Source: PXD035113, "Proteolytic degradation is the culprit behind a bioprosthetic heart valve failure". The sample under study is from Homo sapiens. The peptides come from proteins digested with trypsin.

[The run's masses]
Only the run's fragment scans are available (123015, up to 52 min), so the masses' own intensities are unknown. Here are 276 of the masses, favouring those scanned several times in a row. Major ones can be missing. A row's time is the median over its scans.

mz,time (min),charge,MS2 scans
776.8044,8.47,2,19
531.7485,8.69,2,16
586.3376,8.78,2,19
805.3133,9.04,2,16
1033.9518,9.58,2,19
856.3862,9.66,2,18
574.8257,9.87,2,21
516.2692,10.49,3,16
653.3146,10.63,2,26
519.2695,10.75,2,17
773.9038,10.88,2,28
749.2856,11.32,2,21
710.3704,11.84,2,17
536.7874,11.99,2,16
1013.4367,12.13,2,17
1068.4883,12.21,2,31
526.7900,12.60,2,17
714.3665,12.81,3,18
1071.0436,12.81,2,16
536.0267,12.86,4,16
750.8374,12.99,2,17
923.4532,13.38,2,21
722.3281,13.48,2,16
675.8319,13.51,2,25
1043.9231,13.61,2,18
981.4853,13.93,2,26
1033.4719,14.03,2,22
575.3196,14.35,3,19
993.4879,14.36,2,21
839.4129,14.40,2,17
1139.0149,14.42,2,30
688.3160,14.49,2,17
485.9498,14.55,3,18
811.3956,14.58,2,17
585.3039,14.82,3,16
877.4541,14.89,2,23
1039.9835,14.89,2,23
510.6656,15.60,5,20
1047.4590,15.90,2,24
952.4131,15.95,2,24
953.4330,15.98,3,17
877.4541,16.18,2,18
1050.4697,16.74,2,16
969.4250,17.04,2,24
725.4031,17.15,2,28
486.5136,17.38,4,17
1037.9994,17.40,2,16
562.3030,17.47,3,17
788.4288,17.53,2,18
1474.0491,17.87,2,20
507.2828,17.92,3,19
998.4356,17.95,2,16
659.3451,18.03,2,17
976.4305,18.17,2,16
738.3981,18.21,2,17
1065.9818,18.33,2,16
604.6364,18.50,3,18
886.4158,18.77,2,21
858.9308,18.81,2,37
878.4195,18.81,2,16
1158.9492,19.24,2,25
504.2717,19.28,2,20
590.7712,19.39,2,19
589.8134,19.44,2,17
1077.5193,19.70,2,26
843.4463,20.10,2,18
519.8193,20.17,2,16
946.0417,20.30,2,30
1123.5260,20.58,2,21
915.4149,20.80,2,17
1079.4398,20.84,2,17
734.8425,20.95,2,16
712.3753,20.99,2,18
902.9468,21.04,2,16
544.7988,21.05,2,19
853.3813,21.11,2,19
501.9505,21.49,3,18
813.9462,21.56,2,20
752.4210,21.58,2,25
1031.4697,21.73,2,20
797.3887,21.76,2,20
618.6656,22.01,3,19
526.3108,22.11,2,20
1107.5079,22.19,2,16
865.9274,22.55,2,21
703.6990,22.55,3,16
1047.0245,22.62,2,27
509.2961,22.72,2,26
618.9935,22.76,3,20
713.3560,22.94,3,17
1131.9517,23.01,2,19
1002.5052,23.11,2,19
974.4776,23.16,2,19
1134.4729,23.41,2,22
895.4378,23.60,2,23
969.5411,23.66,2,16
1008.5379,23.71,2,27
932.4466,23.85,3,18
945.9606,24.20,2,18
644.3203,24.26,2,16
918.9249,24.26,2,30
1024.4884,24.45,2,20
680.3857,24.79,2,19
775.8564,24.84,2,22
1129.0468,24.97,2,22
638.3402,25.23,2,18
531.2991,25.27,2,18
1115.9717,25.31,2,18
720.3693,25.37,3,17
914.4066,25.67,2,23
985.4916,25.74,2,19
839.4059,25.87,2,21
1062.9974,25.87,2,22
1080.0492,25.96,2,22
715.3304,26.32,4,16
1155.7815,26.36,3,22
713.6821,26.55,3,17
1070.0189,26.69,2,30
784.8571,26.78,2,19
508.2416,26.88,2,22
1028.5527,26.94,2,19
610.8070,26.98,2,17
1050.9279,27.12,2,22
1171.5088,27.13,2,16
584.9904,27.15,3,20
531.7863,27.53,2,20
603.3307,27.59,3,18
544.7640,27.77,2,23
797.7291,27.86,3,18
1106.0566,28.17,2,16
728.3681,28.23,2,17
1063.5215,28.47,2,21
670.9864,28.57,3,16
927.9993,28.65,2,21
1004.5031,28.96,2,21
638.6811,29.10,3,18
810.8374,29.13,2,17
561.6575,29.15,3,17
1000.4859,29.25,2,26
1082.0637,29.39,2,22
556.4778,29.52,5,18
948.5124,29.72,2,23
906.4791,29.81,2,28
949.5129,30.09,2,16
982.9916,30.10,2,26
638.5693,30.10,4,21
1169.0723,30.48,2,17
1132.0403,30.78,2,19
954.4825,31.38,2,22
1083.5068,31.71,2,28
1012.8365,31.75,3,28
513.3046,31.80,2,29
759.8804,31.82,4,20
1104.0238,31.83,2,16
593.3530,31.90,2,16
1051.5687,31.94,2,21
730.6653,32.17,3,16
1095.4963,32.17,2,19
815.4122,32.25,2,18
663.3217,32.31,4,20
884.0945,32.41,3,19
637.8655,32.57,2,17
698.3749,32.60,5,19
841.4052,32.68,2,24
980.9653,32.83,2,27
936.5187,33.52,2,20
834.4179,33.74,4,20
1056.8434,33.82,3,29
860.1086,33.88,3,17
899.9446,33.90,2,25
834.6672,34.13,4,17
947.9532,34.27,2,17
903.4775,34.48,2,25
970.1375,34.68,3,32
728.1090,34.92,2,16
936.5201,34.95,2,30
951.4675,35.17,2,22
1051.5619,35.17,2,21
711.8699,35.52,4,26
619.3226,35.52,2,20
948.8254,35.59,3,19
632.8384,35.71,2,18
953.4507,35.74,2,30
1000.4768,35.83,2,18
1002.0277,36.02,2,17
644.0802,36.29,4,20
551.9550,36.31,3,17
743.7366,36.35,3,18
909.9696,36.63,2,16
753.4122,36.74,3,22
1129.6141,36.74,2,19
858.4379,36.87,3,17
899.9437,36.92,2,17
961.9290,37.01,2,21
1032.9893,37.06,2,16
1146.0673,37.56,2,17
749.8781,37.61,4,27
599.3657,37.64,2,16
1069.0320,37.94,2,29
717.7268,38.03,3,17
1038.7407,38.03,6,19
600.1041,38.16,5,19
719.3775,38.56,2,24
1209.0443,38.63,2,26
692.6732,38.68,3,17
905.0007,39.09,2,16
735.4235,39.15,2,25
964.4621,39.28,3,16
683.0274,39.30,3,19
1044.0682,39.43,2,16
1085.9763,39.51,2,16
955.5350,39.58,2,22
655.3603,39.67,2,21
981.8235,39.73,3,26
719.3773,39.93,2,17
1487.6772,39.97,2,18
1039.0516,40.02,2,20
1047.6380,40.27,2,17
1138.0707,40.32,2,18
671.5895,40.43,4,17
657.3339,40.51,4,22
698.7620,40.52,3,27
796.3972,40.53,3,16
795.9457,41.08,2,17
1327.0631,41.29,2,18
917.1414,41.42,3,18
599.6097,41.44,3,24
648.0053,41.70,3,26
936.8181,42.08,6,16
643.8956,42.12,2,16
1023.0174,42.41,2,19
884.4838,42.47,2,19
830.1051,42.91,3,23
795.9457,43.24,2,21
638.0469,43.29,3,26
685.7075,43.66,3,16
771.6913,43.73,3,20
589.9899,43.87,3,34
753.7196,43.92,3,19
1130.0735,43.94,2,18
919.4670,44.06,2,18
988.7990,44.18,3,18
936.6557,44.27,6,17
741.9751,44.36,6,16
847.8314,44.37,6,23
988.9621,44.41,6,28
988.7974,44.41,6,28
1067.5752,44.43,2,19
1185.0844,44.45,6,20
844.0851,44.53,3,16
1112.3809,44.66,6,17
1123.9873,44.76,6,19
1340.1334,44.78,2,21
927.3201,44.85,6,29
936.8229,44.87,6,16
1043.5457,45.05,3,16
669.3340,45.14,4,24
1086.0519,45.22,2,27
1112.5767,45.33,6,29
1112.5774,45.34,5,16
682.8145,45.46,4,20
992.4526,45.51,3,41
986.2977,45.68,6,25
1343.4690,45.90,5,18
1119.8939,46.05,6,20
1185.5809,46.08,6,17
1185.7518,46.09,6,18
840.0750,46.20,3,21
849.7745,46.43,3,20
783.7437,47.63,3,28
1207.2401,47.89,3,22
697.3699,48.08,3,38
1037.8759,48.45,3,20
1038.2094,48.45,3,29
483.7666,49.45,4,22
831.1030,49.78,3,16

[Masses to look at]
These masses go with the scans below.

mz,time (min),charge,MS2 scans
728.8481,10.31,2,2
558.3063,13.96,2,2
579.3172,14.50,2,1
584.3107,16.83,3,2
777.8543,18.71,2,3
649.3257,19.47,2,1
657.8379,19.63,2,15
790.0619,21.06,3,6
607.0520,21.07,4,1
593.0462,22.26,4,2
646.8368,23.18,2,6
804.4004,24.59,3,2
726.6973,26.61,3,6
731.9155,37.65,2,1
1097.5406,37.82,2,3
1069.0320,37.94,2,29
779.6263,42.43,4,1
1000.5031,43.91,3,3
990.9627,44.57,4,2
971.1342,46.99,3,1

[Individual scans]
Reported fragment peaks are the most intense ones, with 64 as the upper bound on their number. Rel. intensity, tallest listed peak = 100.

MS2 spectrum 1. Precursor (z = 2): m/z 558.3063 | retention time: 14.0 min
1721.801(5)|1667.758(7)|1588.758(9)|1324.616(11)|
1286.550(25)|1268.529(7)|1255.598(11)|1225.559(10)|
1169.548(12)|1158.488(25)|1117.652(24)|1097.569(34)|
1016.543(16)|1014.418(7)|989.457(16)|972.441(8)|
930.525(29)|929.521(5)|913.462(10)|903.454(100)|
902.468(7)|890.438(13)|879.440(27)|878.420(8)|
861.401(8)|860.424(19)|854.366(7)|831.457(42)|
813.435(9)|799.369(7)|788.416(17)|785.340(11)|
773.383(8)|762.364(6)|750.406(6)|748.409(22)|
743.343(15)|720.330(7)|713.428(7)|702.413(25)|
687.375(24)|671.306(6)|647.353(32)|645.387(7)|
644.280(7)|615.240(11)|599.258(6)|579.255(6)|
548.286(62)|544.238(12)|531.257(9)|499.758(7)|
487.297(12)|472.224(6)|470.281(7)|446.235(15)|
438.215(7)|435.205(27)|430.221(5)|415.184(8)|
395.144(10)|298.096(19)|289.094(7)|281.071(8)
Fragment matches:
- 470.28: y4-NH3
- 487.30: y4
- 499.76: y9-H2O^2+
- 687.38: y6
- 743.34: b7
- 788.42: y7
- 903.45: y8
- 1016.54: y9
Peptide: VLN[Deamidated]TEANVVR
Probability: 99%

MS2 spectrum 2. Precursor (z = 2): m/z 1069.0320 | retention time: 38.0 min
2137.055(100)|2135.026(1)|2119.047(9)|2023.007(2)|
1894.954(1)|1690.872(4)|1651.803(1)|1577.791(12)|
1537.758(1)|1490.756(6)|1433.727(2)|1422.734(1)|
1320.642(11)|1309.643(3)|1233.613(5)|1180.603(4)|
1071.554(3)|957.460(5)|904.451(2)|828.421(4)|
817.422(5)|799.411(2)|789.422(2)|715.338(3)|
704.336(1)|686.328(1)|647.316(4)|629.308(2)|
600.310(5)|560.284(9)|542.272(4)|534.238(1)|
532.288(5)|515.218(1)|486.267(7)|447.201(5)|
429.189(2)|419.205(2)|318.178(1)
Fragment matches:
- 318.18: y3
- 419.21: a6
- 429.19: b6-H2O
- 447.20: b6
- 486.27: y5
- 532.29: a7
- 542.27: b7-H2O
- 560.28: b7
- 600.31: y6
- 629.31: b8-H2O
- 647.32: b8
- 686.33: b9-H2O
- 704.34: b9
- 715.34: y7
- 789.42: a10
- 799.41: b10-H2O
- 817.42: b10
- 828.42: y8
- 904.45: b11
- 957.46: y9
- 1180.60: b13
- 1233.61: y11
- 1309.64: b14
- 1320.64: y12
- 1422.73: b15
- 1433.73: y13
- 1490.76: y14
- 1537.76: b16
- 1577.79: y15
- 1651.80: b17
- 1690.87: y16
- 1894.95: y18
- 2023.01: y20
- 2137.06: prec
Peptide: GGGAGFISGLSYLELDNPAGNK
Probability: 99%

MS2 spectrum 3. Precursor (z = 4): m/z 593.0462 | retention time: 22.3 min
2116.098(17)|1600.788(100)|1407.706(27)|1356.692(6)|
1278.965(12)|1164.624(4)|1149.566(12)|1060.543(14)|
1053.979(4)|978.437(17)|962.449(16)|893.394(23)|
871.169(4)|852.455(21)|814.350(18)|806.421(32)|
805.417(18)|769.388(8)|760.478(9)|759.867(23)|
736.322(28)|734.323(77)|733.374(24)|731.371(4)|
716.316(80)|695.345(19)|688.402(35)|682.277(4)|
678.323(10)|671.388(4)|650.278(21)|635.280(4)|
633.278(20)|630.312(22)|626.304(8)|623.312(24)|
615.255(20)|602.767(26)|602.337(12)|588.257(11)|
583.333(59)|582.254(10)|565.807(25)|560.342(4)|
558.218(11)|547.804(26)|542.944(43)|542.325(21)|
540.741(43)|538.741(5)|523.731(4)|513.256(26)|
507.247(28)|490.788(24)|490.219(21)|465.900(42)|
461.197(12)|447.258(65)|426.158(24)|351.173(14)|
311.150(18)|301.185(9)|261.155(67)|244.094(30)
Fragment matches:
- 261.16: y2
- 447.26: y4
- 538.74: b10^2+
- 542.33: y5-H2O
- 560.34: y5
- 633.28: b6
- 688.40: y6
- 716.32: b7-H2O
- 734.32: b7
- 759.87: b14^2+
- 962.45: b9
- 1149.57: y20^2+
- 1164.62: y10
- 1407.71: y12
Peptide: AHYGGFTVQ[Deamidated]NEANKYQISVNK
Probability: 55%
Other contenders: AHYGGFTVQNEANKYQISVNK as its M+1 isotope - 20%; AHYGGFTVQN[Deamidated]EANKYQISVNK - 15%

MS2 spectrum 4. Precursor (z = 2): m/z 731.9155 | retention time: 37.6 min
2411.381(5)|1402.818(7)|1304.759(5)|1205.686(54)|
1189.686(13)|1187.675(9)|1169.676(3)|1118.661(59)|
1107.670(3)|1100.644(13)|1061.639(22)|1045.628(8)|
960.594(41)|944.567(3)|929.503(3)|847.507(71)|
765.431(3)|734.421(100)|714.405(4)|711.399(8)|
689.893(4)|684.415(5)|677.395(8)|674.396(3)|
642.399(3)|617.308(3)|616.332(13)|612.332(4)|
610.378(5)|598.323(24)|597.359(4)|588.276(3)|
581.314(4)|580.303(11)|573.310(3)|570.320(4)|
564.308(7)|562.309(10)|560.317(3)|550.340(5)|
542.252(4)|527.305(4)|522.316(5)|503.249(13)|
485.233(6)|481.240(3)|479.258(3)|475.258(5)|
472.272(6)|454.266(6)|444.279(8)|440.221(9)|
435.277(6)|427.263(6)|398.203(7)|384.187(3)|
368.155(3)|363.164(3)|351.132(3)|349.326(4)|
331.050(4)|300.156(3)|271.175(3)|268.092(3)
Fragment matches:
- 271.18: y2-NH3
- 300.16: int. GLE
- 384.19: b5-H2O
- 435.28: y3
- 485.23: b6-H2O
- 503.25: b6
- 522.32: y9-H2O^2+
- 564.31: y4
- 598.32: b7-H2O
- 616.33: b7
- 677.40: y5
- 711.40: b8-H2O
- 734.42: y6
- 847.51: y7
- 960.59: y8
- 1061.64: y9
- 1100.64: y10-H2O
- 1118.66: y10
- 1187.68: y11-H2O
- 1205.69: y11
- 1304.76: y12
Peptide: GTVSGTLIGLEFIR
Probability: 99%

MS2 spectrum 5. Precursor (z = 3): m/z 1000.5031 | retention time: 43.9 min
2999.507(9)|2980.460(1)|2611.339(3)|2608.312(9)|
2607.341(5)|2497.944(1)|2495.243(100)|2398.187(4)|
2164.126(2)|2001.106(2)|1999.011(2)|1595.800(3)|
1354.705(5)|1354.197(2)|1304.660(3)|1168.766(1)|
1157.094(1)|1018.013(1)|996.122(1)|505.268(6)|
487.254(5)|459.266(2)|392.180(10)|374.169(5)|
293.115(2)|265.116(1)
Fragment matches:
- 265.12: a2
- 293.12: b2
- 374.17: b3-H2O
- 392.18: b3
- 487.25: b4-H2O
- 505.27: b4
- 1018.01: y16^2+
- 1304.66: y21^2+
- 1354.20: y22^2+
- 1354.71: y22^2+ isotope
- 2164.13: y17
- 2398.19: y19
- 2495.24: y20
- 2608.31: y21
- 2999.51: prec
Peptide: EYVLPSFEVIVEPTEKFYYIYNEK
Probability: 90%

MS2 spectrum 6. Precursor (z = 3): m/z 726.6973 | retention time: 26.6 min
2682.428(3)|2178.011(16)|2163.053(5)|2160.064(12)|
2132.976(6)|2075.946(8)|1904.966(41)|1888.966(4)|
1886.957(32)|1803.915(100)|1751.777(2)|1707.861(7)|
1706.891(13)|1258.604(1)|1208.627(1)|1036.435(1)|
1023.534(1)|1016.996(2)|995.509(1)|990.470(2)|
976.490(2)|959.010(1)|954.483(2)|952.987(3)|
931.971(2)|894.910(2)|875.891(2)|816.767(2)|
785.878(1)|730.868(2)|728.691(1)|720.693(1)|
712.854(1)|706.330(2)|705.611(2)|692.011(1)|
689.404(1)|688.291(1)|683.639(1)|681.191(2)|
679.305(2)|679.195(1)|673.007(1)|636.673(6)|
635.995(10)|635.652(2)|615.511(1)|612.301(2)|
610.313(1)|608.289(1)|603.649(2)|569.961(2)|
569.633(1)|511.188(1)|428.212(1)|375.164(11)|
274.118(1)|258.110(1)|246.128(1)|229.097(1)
Fragment matches:
- 246.13: a2
- 274.12: b2
- 375.16: b3
- 720.69: prec-H2O^3+
- 952.99: y17^2+
- 976.49: y8-H2O
- 1208.63: y10
- 1706.89: y15
- 1803.92: y16
- 1886.96: y17-H2O
- 1904.97: y17
Peptide: SWTPPISNSLTC[Carbamidomethyl]EKDTLTK
Probability: 55%

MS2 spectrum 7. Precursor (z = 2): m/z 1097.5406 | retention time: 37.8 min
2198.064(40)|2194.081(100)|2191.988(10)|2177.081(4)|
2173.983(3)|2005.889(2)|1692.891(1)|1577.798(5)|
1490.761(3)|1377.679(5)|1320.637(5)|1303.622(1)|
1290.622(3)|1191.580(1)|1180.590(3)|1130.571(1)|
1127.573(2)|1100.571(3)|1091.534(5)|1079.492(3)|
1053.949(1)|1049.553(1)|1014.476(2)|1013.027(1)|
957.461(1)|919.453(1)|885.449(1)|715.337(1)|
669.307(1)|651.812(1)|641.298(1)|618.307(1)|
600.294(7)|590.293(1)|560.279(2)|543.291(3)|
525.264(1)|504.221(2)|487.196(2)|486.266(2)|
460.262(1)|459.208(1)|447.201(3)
Fragment matches:
- 486.27: y5
- 504.22: b6
- 651.81: y12-H2O^2+
- 715.34: y7
- 919.45: y17^2+
- 957.46: y9
- 1303.62: y12-NH3
- 1320.64: y12
- 1490.76: y14
- 1577.80: y15
- 2194.08: prec
Peptide: [Carbamidomethyl]-GGGAGFISGLSYLELDNPAGNK
Probability: 10%
Other contenders: GGGAGFISGLSYLE[Carbamidomethyl]LDNPAGNK - 10%; GGGAGFISGLSYLELD[Carbamidomethyl]NPAGNK - 10%
The site of the modification is ambiguous.

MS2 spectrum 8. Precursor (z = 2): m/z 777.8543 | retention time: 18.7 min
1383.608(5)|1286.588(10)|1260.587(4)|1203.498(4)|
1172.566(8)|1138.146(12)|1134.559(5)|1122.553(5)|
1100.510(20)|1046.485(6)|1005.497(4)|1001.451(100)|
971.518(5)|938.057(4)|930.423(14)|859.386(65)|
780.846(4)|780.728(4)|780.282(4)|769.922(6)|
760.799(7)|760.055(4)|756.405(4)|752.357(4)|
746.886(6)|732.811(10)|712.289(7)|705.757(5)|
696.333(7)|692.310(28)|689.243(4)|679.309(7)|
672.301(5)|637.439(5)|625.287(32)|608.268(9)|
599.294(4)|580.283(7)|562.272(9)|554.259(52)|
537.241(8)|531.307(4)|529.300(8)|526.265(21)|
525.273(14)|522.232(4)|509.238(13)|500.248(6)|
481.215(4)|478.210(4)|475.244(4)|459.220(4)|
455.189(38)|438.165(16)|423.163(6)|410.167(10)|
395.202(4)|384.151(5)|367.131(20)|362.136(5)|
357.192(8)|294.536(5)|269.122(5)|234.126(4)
Fragment matches:
- 269.12: b2
- 367.13: b3-NH3
- 384.15: b3
- 438.17: b4-NH3
- 455.19: b4
- 526.27: a5
- 537.24: b5-NH3
- 554.26: b5
- 608.27: b6-NH3
- 625.29: b6
- 679.31: b7-NH3
- 692.31: y12^2+
- 696.33: b7
- 859.39: y6
- 930.42: y7
- 1001.45: y8
- 1100.51: y9
- 1286.59: y11
Peptide: [Carbamidomethyl]-NPDAVAAPYC[Carbamidomethyl]YTR
Probability: 60%

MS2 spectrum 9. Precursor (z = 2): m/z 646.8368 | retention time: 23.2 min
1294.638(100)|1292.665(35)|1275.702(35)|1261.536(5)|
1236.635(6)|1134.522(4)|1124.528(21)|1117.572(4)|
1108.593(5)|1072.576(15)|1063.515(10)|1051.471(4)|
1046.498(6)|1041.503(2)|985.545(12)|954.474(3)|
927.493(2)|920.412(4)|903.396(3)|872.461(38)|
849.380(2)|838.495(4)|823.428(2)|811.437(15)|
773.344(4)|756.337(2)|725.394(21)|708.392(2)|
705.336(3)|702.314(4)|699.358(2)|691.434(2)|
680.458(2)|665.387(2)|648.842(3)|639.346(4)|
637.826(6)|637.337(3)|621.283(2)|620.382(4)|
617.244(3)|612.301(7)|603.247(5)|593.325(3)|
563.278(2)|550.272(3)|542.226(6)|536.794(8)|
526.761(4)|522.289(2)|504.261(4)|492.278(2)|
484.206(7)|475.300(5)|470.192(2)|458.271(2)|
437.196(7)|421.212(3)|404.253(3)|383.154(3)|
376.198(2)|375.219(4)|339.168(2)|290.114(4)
Fragment matches:
- 290.11: b3-H2O
- 421.21: b4
- 458.27: y4-NH3
- 475.30: y4
- 536.79: y9^2+
- 550.27: b5-H2O
- 637.83: prec-H2O^2+
- 725.39: y6
- 872.46: y7
- 985.55: y8
- 1072.58: y9
- 1292.67: prec
Peptide: GYSIFSYATKR
Probability: 99%

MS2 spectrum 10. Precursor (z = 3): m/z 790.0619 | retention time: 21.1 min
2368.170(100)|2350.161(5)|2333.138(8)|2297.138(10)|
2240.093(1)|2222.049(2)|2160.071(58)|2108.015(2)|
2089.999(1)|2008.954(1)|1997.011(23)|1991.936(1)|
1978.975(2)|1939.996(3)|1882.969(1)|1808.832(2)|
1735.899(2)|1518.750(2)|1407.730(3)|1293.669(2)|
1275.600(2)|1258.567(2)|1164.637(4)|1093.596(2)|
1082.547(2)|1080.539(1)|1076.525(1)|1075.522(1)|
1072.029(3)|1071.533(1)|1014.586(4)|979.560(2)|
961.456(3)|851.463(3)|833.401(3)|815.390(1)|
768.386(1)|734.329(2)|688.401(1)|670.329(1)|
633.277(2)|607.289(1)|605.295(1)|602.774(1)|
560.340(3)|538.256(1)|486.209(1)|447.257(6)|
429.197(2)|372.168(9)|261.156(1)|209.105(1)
Fragment matches:
- 209.11: b2
- 261.16: y2
- 372.17: b3
- 447.26: y4
- 486.21: b5
- 538.26: b10^2+
- 560.34: y5
- 602.77: b11^2+
- 633.28: b6
- 688.40: y6
- 734.33: b7
- 768.39: y13^2+
- 815.39: b8-H2O
- 833.40: b8
- 851.46: y7
- 961.46: b9
- 979.56: y8
- 1071.53: y19-H2O^2+
- 1072.03: y19-NH3^2+
- 1080.54: y19^2+
- 1093.60: y9
- 1164.64: y10
- 1258.57: b12-NH3
- 1293.67: y11
- 1407.73: y12
- 1518.75: y13-NH3
- 1735.90: y15
- 1808.83: b16
- 1882.97: y16
- 1940.00: y17
- 1978.98: y18-H2O
- 1991.94: b18-NH3
- 1997.01: y18
- 2008.95: b18
- 2090.00: b19-H2O
- 2108.02: b19
- 2160.07: y19
- 2222.05: b20
- 2297.14: y20
- 2368.17: prec
Peptide: AHYGGFTVQNEANKYQISVNK
Probability: 99%

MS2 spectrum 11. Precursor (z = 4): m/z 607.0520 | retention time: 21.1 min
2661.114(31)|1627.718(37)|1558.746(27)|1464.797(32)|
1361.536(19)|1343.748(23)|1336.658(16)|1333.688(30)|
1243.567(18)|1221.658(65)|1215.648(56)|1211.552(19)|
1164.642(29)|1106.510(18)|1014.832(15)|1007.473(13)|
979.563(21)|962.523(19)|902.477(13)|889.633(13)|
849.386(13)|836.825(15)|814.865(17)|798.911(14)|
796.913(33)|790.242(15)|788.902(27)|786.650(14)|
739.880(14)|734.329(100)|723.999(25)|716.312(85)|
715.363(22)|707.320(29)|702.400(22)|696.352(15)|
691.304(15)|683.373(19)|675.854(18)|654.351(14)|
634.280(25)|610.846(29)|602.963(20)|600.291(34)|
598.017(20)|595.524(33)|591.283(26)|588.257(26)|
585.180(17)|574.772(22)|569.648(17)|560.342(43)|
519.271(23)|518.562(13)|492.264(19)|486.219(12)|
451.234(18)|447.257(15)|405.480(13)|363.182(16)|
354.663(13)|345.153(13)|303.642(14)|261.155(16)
Fragment matches:
- 261.16: y2
- 447.26: y4
- 486.22: b5
- 560.34: y5
- 675.85: y11^2+
- 716.31: b7-H2O
- 734.33: b7
- 796.91: y13^2+
- 962.52: y8-NH3
- 979.56: y8
- 1164.64: y10
- 1243.57: b11-H2O
- 1333.69: y11-NH3
Peptide: AHYGGFTVQNE[Carbamidomethyl]ANKYQISVNK
Probability: 35%

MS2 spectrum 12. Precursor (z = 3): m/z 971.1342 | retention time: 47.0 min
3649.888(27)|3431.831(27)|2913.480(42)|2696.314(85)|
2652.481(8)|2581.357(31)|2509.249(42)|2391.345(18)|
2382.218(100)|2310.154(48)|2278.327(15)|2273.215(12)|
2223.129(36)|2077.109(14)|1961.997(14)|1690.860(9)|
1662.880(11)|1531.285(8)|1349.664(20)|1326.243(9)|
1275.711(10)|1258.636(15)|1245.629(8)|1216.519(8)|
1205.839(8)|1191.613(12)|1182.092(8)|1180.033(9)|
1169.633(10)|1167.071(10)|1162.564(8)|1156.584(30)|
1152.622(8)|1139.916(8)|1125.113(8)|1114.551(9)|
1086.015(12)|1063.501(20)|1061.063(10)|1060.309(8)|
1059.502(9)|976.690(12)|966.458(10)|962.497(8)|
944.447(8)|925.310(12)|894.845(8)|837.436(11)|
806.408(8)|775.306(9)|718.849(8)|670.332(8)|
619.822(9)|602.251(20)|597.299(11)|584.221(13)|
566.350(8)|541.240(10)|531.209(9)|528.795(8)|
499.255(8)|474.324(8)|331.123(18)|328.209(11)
Fragment matches:
- 331.12: b3
- 531.21: b5
- 584.22: b6-H2O
- 602.25: b6
- 1059.50: y10
- 1182.09: y22-H2O^2+
- 2223.13: y20
- 2310.15: y21
- 2696.31: y25
Peptide: SQDAEASFLLC[Carbamidomethyl]GVLYVVYSTGGQGPHR
Probability: 60%

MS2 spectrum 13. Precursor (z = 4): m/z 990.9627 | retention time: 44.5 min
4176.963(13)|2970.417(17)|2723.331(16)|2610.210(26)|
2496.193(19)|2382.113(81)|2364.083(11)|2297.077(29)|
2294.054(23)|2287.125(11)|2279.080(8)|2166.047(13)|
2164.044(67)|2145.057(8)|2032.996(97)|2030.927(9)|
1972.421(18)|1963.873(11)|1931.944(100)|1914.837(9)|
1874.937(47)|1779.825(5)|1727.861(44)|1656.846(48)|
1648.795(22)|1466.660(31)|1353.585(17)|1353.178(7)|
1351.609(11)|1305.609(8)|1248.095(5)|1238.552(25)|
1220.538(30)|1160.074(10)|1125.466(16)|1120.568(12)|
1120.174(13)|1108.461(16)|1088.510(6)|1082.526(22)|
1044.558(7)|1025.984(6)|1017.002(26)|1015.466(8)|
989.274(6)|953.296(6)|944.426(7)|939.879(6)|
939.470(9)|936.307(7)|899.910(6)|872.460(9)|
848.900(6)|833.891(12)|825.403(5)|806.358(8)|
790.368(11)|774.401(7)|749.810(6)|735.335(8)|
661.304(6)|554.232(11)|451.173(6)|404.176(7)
Fragment matches:
- 554.23: b10-H2O^2+
- 790.37: b14^2+
- 806.36: b7
- 833.89: b15^2+
- 872.46: y8
- 1015.47: b18^2+
- 1017.00: y19^2+
- 1082.53: y20^2+
- 1125.47: b10
- 1220.54: b11-H2O
- 1238.55: b11
- 1248.10: y23^2+
- 1305.61: y24^2+
- 1351.61: b12
- 1466.66: b13
- 1648.80: b15-H2O
- 1656.85: y15
- 1727.86: y16
- 1779.83: b16-H2O
- 1874.94: y17
- 1931.94: y18
- 2033.00: y19
- 2164.04: y20
- 2364.08: y22-H2O
- 2382.11: y22
- 2610.21: y24
- 2723.33: y25
Peptide: YRGDQDATMSILDISMMTGFAPDTDDLKQLANGVDR
Probability: 90%

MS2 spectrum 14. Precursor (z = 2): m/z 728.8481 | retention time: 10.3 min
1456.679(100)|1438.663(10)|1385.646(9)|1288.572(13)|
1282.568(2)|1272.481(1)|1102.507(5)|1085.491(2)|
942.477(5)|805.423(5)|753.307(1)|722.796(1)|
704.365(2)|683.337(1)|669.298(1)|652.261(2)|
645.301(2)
Fragment matches:
- 652.26: b5
- 704.37: y6
- 753.31: b6
- 805.42: y7
- 942.48: y8
- 1085.49: y9-NH3
- 1102.51: y9
- 1282.57: b11
- 1288.57: y10
- 1385.65: y11
- 1456.68: prec
Peptide: APWC[Carbamidomethyl]HTTNSQVR
Probability: 90%

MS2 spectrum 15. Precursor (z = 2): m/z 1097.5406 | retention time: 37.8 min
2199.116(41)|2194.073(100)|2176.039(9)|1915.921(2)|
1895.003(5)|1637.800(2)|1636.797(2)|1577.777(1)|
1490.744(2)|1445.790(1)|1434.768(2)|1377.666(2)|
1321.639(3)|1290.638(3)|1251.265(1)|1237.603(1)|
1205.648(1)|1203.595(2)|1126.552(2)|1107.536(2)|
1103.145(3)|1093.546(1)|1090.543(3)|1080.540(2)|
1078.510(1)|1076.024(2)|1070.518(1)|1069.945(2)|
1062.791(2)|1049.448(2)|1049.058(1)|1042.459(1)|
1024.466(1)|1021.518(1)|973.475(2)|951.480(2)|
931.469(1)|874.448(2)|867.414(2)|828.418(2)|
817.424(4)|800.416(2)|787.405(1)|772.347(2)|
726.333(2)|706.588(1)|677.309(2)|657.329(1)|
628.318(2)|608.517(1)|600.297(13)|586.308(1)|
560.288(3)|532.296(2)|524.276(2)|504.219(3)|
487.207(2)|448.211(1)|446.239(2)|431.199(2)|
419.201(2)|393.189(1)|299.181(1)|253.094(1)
Fragment matches: -
Peptide: none found

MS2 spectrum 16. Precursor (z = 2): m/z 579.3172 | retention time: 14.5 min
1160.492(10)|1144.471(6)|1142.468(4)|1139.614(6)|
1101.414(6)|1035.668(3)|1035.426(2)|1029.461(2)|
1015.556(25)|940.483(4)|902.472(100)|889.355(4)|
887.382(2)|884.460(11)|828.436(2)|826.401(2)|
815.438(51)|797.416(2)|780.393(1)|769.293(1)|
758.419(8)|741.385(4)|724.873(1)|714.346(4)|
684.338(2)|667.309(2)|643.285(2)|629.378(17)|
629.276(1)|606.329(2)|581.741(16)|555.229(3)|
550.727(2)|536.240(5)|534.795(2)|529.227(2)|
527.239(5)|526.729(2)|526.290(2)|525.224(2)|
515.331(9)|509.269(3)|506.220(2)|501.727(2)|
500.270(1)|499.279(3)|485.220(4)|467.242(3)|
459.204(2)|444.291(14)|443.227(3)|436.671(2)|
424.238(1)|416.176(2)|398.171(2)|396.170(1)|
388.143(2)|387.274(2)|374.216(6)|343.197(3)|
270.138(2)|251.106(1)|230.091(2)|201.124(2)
Fragment matches:
- 201.12: int. IS
- 343.20: b4
- 387.27: y3
- 443.23: y9-NH3^2+
- 444.29: y4
- 499.28: y10-H2O^2+
- 515.33: y5
- 534.80: y11-H2O^2+
- 629.38: y6
- 714.35: b8
- 741.39: y7-NH3
- 758.42: y7
- 797.42: y8-H2O
- 815.44: y8
- 884.46: b10
- 902.47: y9
- 1015.56: y10
Peptide: AAISGENAGLVR
Probability: 99%

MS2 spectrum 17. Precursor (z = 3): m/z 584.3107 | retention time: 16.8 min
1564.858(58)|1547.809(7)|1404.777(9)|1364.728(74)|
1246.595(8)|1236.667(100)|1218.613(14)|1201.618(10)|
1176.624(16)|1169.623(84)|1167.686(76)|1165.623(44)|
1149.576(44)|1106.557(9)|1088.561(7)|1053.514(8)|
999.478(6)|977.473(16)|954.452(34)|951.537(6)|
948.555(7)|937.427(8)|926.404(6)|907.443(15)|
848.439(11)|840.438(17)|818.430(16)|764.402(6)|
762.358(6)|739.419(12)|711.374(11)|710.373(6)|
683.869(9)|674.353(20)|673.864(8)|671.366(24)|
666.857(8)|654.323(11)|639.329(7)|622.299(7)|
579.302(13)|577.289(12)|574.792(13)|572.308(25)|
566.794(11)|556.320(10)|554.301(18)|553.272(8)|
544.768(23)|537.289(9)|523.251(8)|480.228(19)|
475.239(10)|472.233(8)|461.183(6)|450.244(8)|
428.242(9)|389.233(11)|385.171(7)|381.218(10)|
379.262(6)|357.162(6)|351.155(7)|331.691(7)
Fragment matches:
- 389.23: y3
- 673.86: y12-H2O^2+
- 674.35: y12-NH3^2+
- 739.42: y13^2+
- 840.44: y15^2+
- 1165.62: y10
- 1176.62: b11
- 1236.67: y11
- 1364.73: y12
- 1547.81: y14-NH3
- 1564.86: y14
Peptide: ADSLQASLRPHADELK
Probability: 98%

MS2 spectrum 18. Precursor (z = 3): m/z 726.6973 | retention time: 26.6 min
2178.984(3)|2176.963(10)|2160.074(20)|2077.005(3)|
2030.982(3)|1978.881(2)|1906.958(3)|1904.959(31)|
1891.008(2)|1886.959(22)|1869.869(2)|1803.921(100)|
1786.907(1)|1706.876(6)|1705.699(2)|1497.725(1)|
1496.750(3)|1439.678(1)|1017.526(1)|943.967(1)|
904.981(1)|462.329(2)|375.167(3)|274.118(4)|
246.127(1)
Fragment matches:
- 246.13: a2
- 274.12: b2
- 375.17: b3
- 943.97: y17-H2O^2+
- 1496.75: y13
- 1706.88: y15
- 1786.91: y16-NH3
- 1803.92: y16
- 1886.96: y17-H2O
- 1904.96: y17
Peptide: SWTPPISNSLTC[Carbamidomethyl]EKDTLTK
Probability: 60%

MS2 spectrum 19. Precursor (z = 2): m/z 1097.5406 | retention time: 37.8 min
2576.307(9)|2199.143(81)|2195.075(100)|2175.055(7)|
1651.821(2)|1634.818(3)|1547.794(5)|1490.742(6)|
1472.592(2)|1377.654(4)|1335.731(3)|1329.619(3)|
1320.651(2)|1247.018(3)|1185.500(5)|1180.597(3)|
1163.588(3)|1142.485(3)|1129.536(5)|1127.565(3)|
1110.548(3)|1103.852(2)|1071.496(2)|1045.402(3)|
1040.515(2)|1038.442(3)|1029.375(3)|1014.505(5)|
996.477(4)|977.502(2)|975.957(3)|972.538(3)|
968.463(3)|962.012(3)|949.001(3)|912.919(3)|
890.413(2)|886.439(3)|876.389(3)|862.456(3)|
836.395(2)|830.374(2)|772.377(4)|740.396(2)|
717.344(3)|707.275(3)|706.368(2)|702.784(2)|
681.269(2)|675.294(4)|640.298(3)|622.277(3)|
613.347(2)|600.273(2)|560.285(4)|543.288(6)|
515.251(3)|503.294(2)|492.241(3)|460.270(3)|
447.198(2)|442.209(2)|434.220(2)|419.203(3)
Fragment matches: -
Peptide: unknown

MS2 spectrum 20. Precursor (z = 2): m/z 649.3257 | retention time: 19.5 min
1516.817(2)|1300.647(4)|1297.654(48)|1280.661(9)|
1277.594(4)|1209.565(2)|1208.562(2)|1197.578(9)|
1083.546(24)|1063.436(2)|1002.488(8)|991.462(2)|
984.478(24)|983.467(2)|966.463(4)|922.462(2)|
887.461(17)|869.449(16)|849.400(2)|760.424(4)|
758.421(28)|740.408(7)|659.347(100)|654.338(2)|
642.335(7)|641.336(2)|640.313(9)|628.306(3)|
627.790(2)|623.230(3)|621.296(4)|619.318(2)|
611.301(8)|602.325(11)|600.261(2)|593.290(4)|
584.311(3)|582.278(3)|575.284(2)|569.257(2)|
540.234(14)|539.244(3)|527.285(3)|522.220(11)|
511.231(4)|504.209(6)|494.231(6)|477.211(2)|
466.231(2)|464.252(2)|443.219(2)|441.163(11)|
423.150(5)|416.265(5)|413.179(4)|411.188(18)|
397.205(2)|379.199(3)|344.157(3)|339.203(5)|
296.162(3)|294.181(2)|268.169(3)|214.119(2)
Fragment matches:
- 214.12: int. VGG
- 268.17: a3
- 296.16: b3
- 411.19: b4
- 416.27: y4
- 441.16: int. N[Ammonia-loss]VDE
- 522.22: b5-H2O
- 527.29: y5-H2O
- 540.23: b5
- 584.31: y6-H2O
- 602.33: y6
- 621.30: b6-H2O
- 640.31: prec-H2O^2+
- 641.34: y7-H2O
- 659.35: y7
- 740.41: y8-H2O
- 758.42: y8
- 869.45: y9-H2O
- 887.46: y9
- 984.48: y10-H2O
- 1002.49: y10
- 1083.55: y11-H2O
Peptide: VN[Ammonia-loss]VDEVGGEALGR
Probability: 65%

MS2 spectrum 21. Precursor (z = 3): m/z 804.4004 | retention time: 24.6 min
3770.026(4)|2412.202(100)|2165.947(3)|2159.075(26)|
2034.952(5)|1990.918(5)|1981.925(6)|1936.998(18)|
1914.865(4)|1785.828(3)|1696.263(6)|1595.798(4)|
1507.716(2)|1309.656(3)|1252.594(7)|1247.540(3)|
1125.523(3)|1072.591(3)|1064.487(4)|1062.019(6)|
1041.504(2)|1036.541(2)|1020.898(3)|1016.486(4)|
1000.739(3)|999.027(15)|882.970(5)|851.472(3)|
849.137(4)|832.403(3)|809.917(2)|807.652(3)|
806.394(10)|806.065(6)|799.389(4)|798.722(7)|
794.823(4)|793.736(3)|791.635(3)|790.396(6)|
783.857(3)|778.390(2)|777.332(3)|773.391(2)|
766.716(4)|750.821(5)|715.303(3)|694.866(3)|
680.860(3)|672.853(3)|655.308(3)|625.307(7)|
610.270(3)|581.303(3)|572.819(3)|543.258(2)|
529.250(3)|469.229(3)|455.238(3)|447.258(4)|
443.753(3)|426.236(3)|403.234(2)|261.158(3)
Fragment matches:
- 261.16: y2
- 426.24: y7^2+
- 447.26: y4
- 777.33: b7
- 798.72: prec-NH3^3+
- 851.47: y7
- 999.03: y18^2+
- 1247.54: b11
- 2034.95: b18-NH3
Peptide: [Carbamyl]-AHYGGFTVQNEANKYQISVNK
Probability: 35%

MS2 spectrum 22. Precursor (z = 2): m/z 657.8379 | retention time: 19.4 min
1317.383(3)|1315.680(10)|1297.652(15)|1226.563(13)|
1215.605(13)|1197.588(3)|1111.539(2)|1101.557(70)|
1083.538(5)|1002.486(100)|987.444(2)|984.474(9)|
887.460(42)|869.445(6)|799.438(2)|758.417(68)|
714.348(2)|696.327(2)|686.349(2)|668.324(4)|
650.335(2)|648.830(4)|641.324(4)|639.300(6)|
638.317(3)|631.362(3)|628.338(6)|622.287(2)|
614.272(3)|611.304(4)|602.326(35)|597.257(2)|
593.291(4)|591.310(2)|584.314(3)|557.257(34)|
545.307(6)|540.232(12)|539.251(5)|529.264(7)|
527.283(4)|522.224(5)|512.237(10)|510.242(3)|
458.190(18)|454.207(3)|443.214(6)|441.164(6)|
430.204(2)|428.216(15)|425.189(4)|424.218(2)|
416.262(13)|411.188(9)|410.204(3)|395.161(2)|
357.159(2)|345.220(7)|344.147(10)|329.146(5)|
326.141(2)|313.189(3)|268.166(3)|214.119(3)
Fragment matches:
- 214.12: b2
- 313.19: b3
- 329.15: int. NVD
- 344.15: int. VDE
- 410.20: b4-H2O
- 411.19: b4-NH3
- 416.26: y4
- 428.22: b4
- 443.21: int. VDEV
- 458.19: int. NVDE
- 529.26: a5
- 539.25: b5-H2O
- 540.23: b5-NH3
- 545.31: y5
- 557.26: b5
- 584.31: y6-H2O
- 602.33: y6
- 638.32: b6-H2O
- 639.30: b6-NH3
- 648.83: prec-H2O^2+
- 696.33: b7-NH3
- 758.42: y8
- 869.45: y9-H2O
- 887.46: y9
- 984.47: y10-H2O
- 1002.49: y10
- 1083.54: b11
- 1101.56: y11
- 1197.59: y12-H2O
- 1215.61: y12
Peptide: VNVDEVGGEALGR
Probability: 99%

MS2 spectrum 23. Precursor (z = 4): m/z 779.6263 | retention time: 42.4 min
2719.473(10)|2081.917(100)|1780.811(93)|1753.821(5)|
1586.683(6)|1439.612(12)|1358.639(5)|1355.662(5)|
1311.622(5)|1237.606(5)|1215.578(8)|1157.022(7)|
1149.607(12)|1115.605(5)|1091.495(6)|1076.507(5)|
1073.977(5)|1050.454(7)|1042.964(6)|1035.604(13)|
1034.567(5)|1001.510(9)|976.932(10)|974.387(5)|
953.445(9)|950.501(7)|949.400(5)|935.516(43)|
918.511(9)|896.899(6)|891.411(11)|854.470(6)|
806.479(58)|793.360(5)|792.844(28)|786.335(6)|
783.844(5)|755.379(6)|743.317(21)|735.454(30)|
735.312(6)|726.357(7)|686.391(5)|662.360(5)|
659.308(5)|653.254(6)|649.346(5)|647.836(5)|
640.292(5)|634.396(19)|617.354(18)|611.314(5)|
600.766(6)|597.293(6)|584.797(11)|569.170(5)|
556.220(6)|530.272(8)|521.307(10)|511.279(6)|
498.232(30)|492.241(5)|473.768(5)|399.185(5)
Fragment matches:
- 498.23: int. PVWD
- 521.31: y4
- 617.35: y5-NH3
- 634.40: y5
- 735.45: y6
- 743.32: b12^2+
- 783.84: b13-H2O^2+
- 792.84: b13^2+
- 806.48: y7
- 918.51: y8-NH3
- 935.52: y8
- 1149.61: y10
- 1780.81: b15
- 2081.92: b17
Peptide: ELC[Carbamidomethyl]SAC[Carbamidomethyl]HNERLDVPVWDVEATLNFLK
Probability: 90%

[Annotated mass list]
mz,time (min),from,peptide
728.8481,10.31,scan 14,APWC[Carbamidomethyl]HTTNSQVR
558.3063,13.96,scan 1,VLN[Deamidated]TEANVVR
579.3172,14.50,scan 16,AAISGENAGLVR
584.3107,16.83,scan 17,ADSLQASLRPHADELK
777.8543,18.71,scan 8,[Carbamidomethyl]-NPDAVAAPYC[Carbamidomethyl]YTR (uncertain)
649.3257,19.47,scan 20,VN[Ammonia-loss]VDEVGGEALGR (uncertain)
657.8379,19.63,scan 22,VNVDEVGGEALGR
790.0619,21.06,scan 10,AHYGGFTVQNEANKYQISVNK
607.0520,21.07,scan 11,AHYGGFTVQNE[Carbamidomethyl]ANKYQISVNK (only a guess)
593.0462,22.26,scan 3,AHYGGFTVQ[Deamidated]NEANKYQISVNK (modification uncertain)
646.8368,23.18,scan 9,GYSIFSYATKR
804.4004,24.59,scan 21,[Carbamyl]-AHYGGFTVQNEANKYQISVNK (only a guess)
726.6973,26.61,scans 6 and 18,SWTPPISNSLTC[Carbamidomethyl]EKDTLTK (uncertain)
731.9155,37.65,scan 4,GTVSGTLIGLEFIR
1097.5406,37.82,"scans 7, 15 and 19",[Carbamidomethyl]-GGGAGFISGLSYLELDNPAGNK (only a guess)
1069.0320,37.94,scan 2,GGGAGFISGLSYLELDNPAGNK
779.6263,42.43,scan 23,ELC[Carbamidomethyl]SAC[Carbamidomethyl]HNERLDVPVWDVEATLNFLK
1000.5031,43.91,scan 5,EYVLPSFEVIVEPTEKFYYIYNEK
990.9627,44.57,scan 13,YRGDQDATMSILDISMMTGFAPDTDDLKQLANGVDR
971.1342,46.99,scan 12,SQDAEASFLLC[Carbamidomethyl]GVLYVVYSTGGQGPHR (uncertain)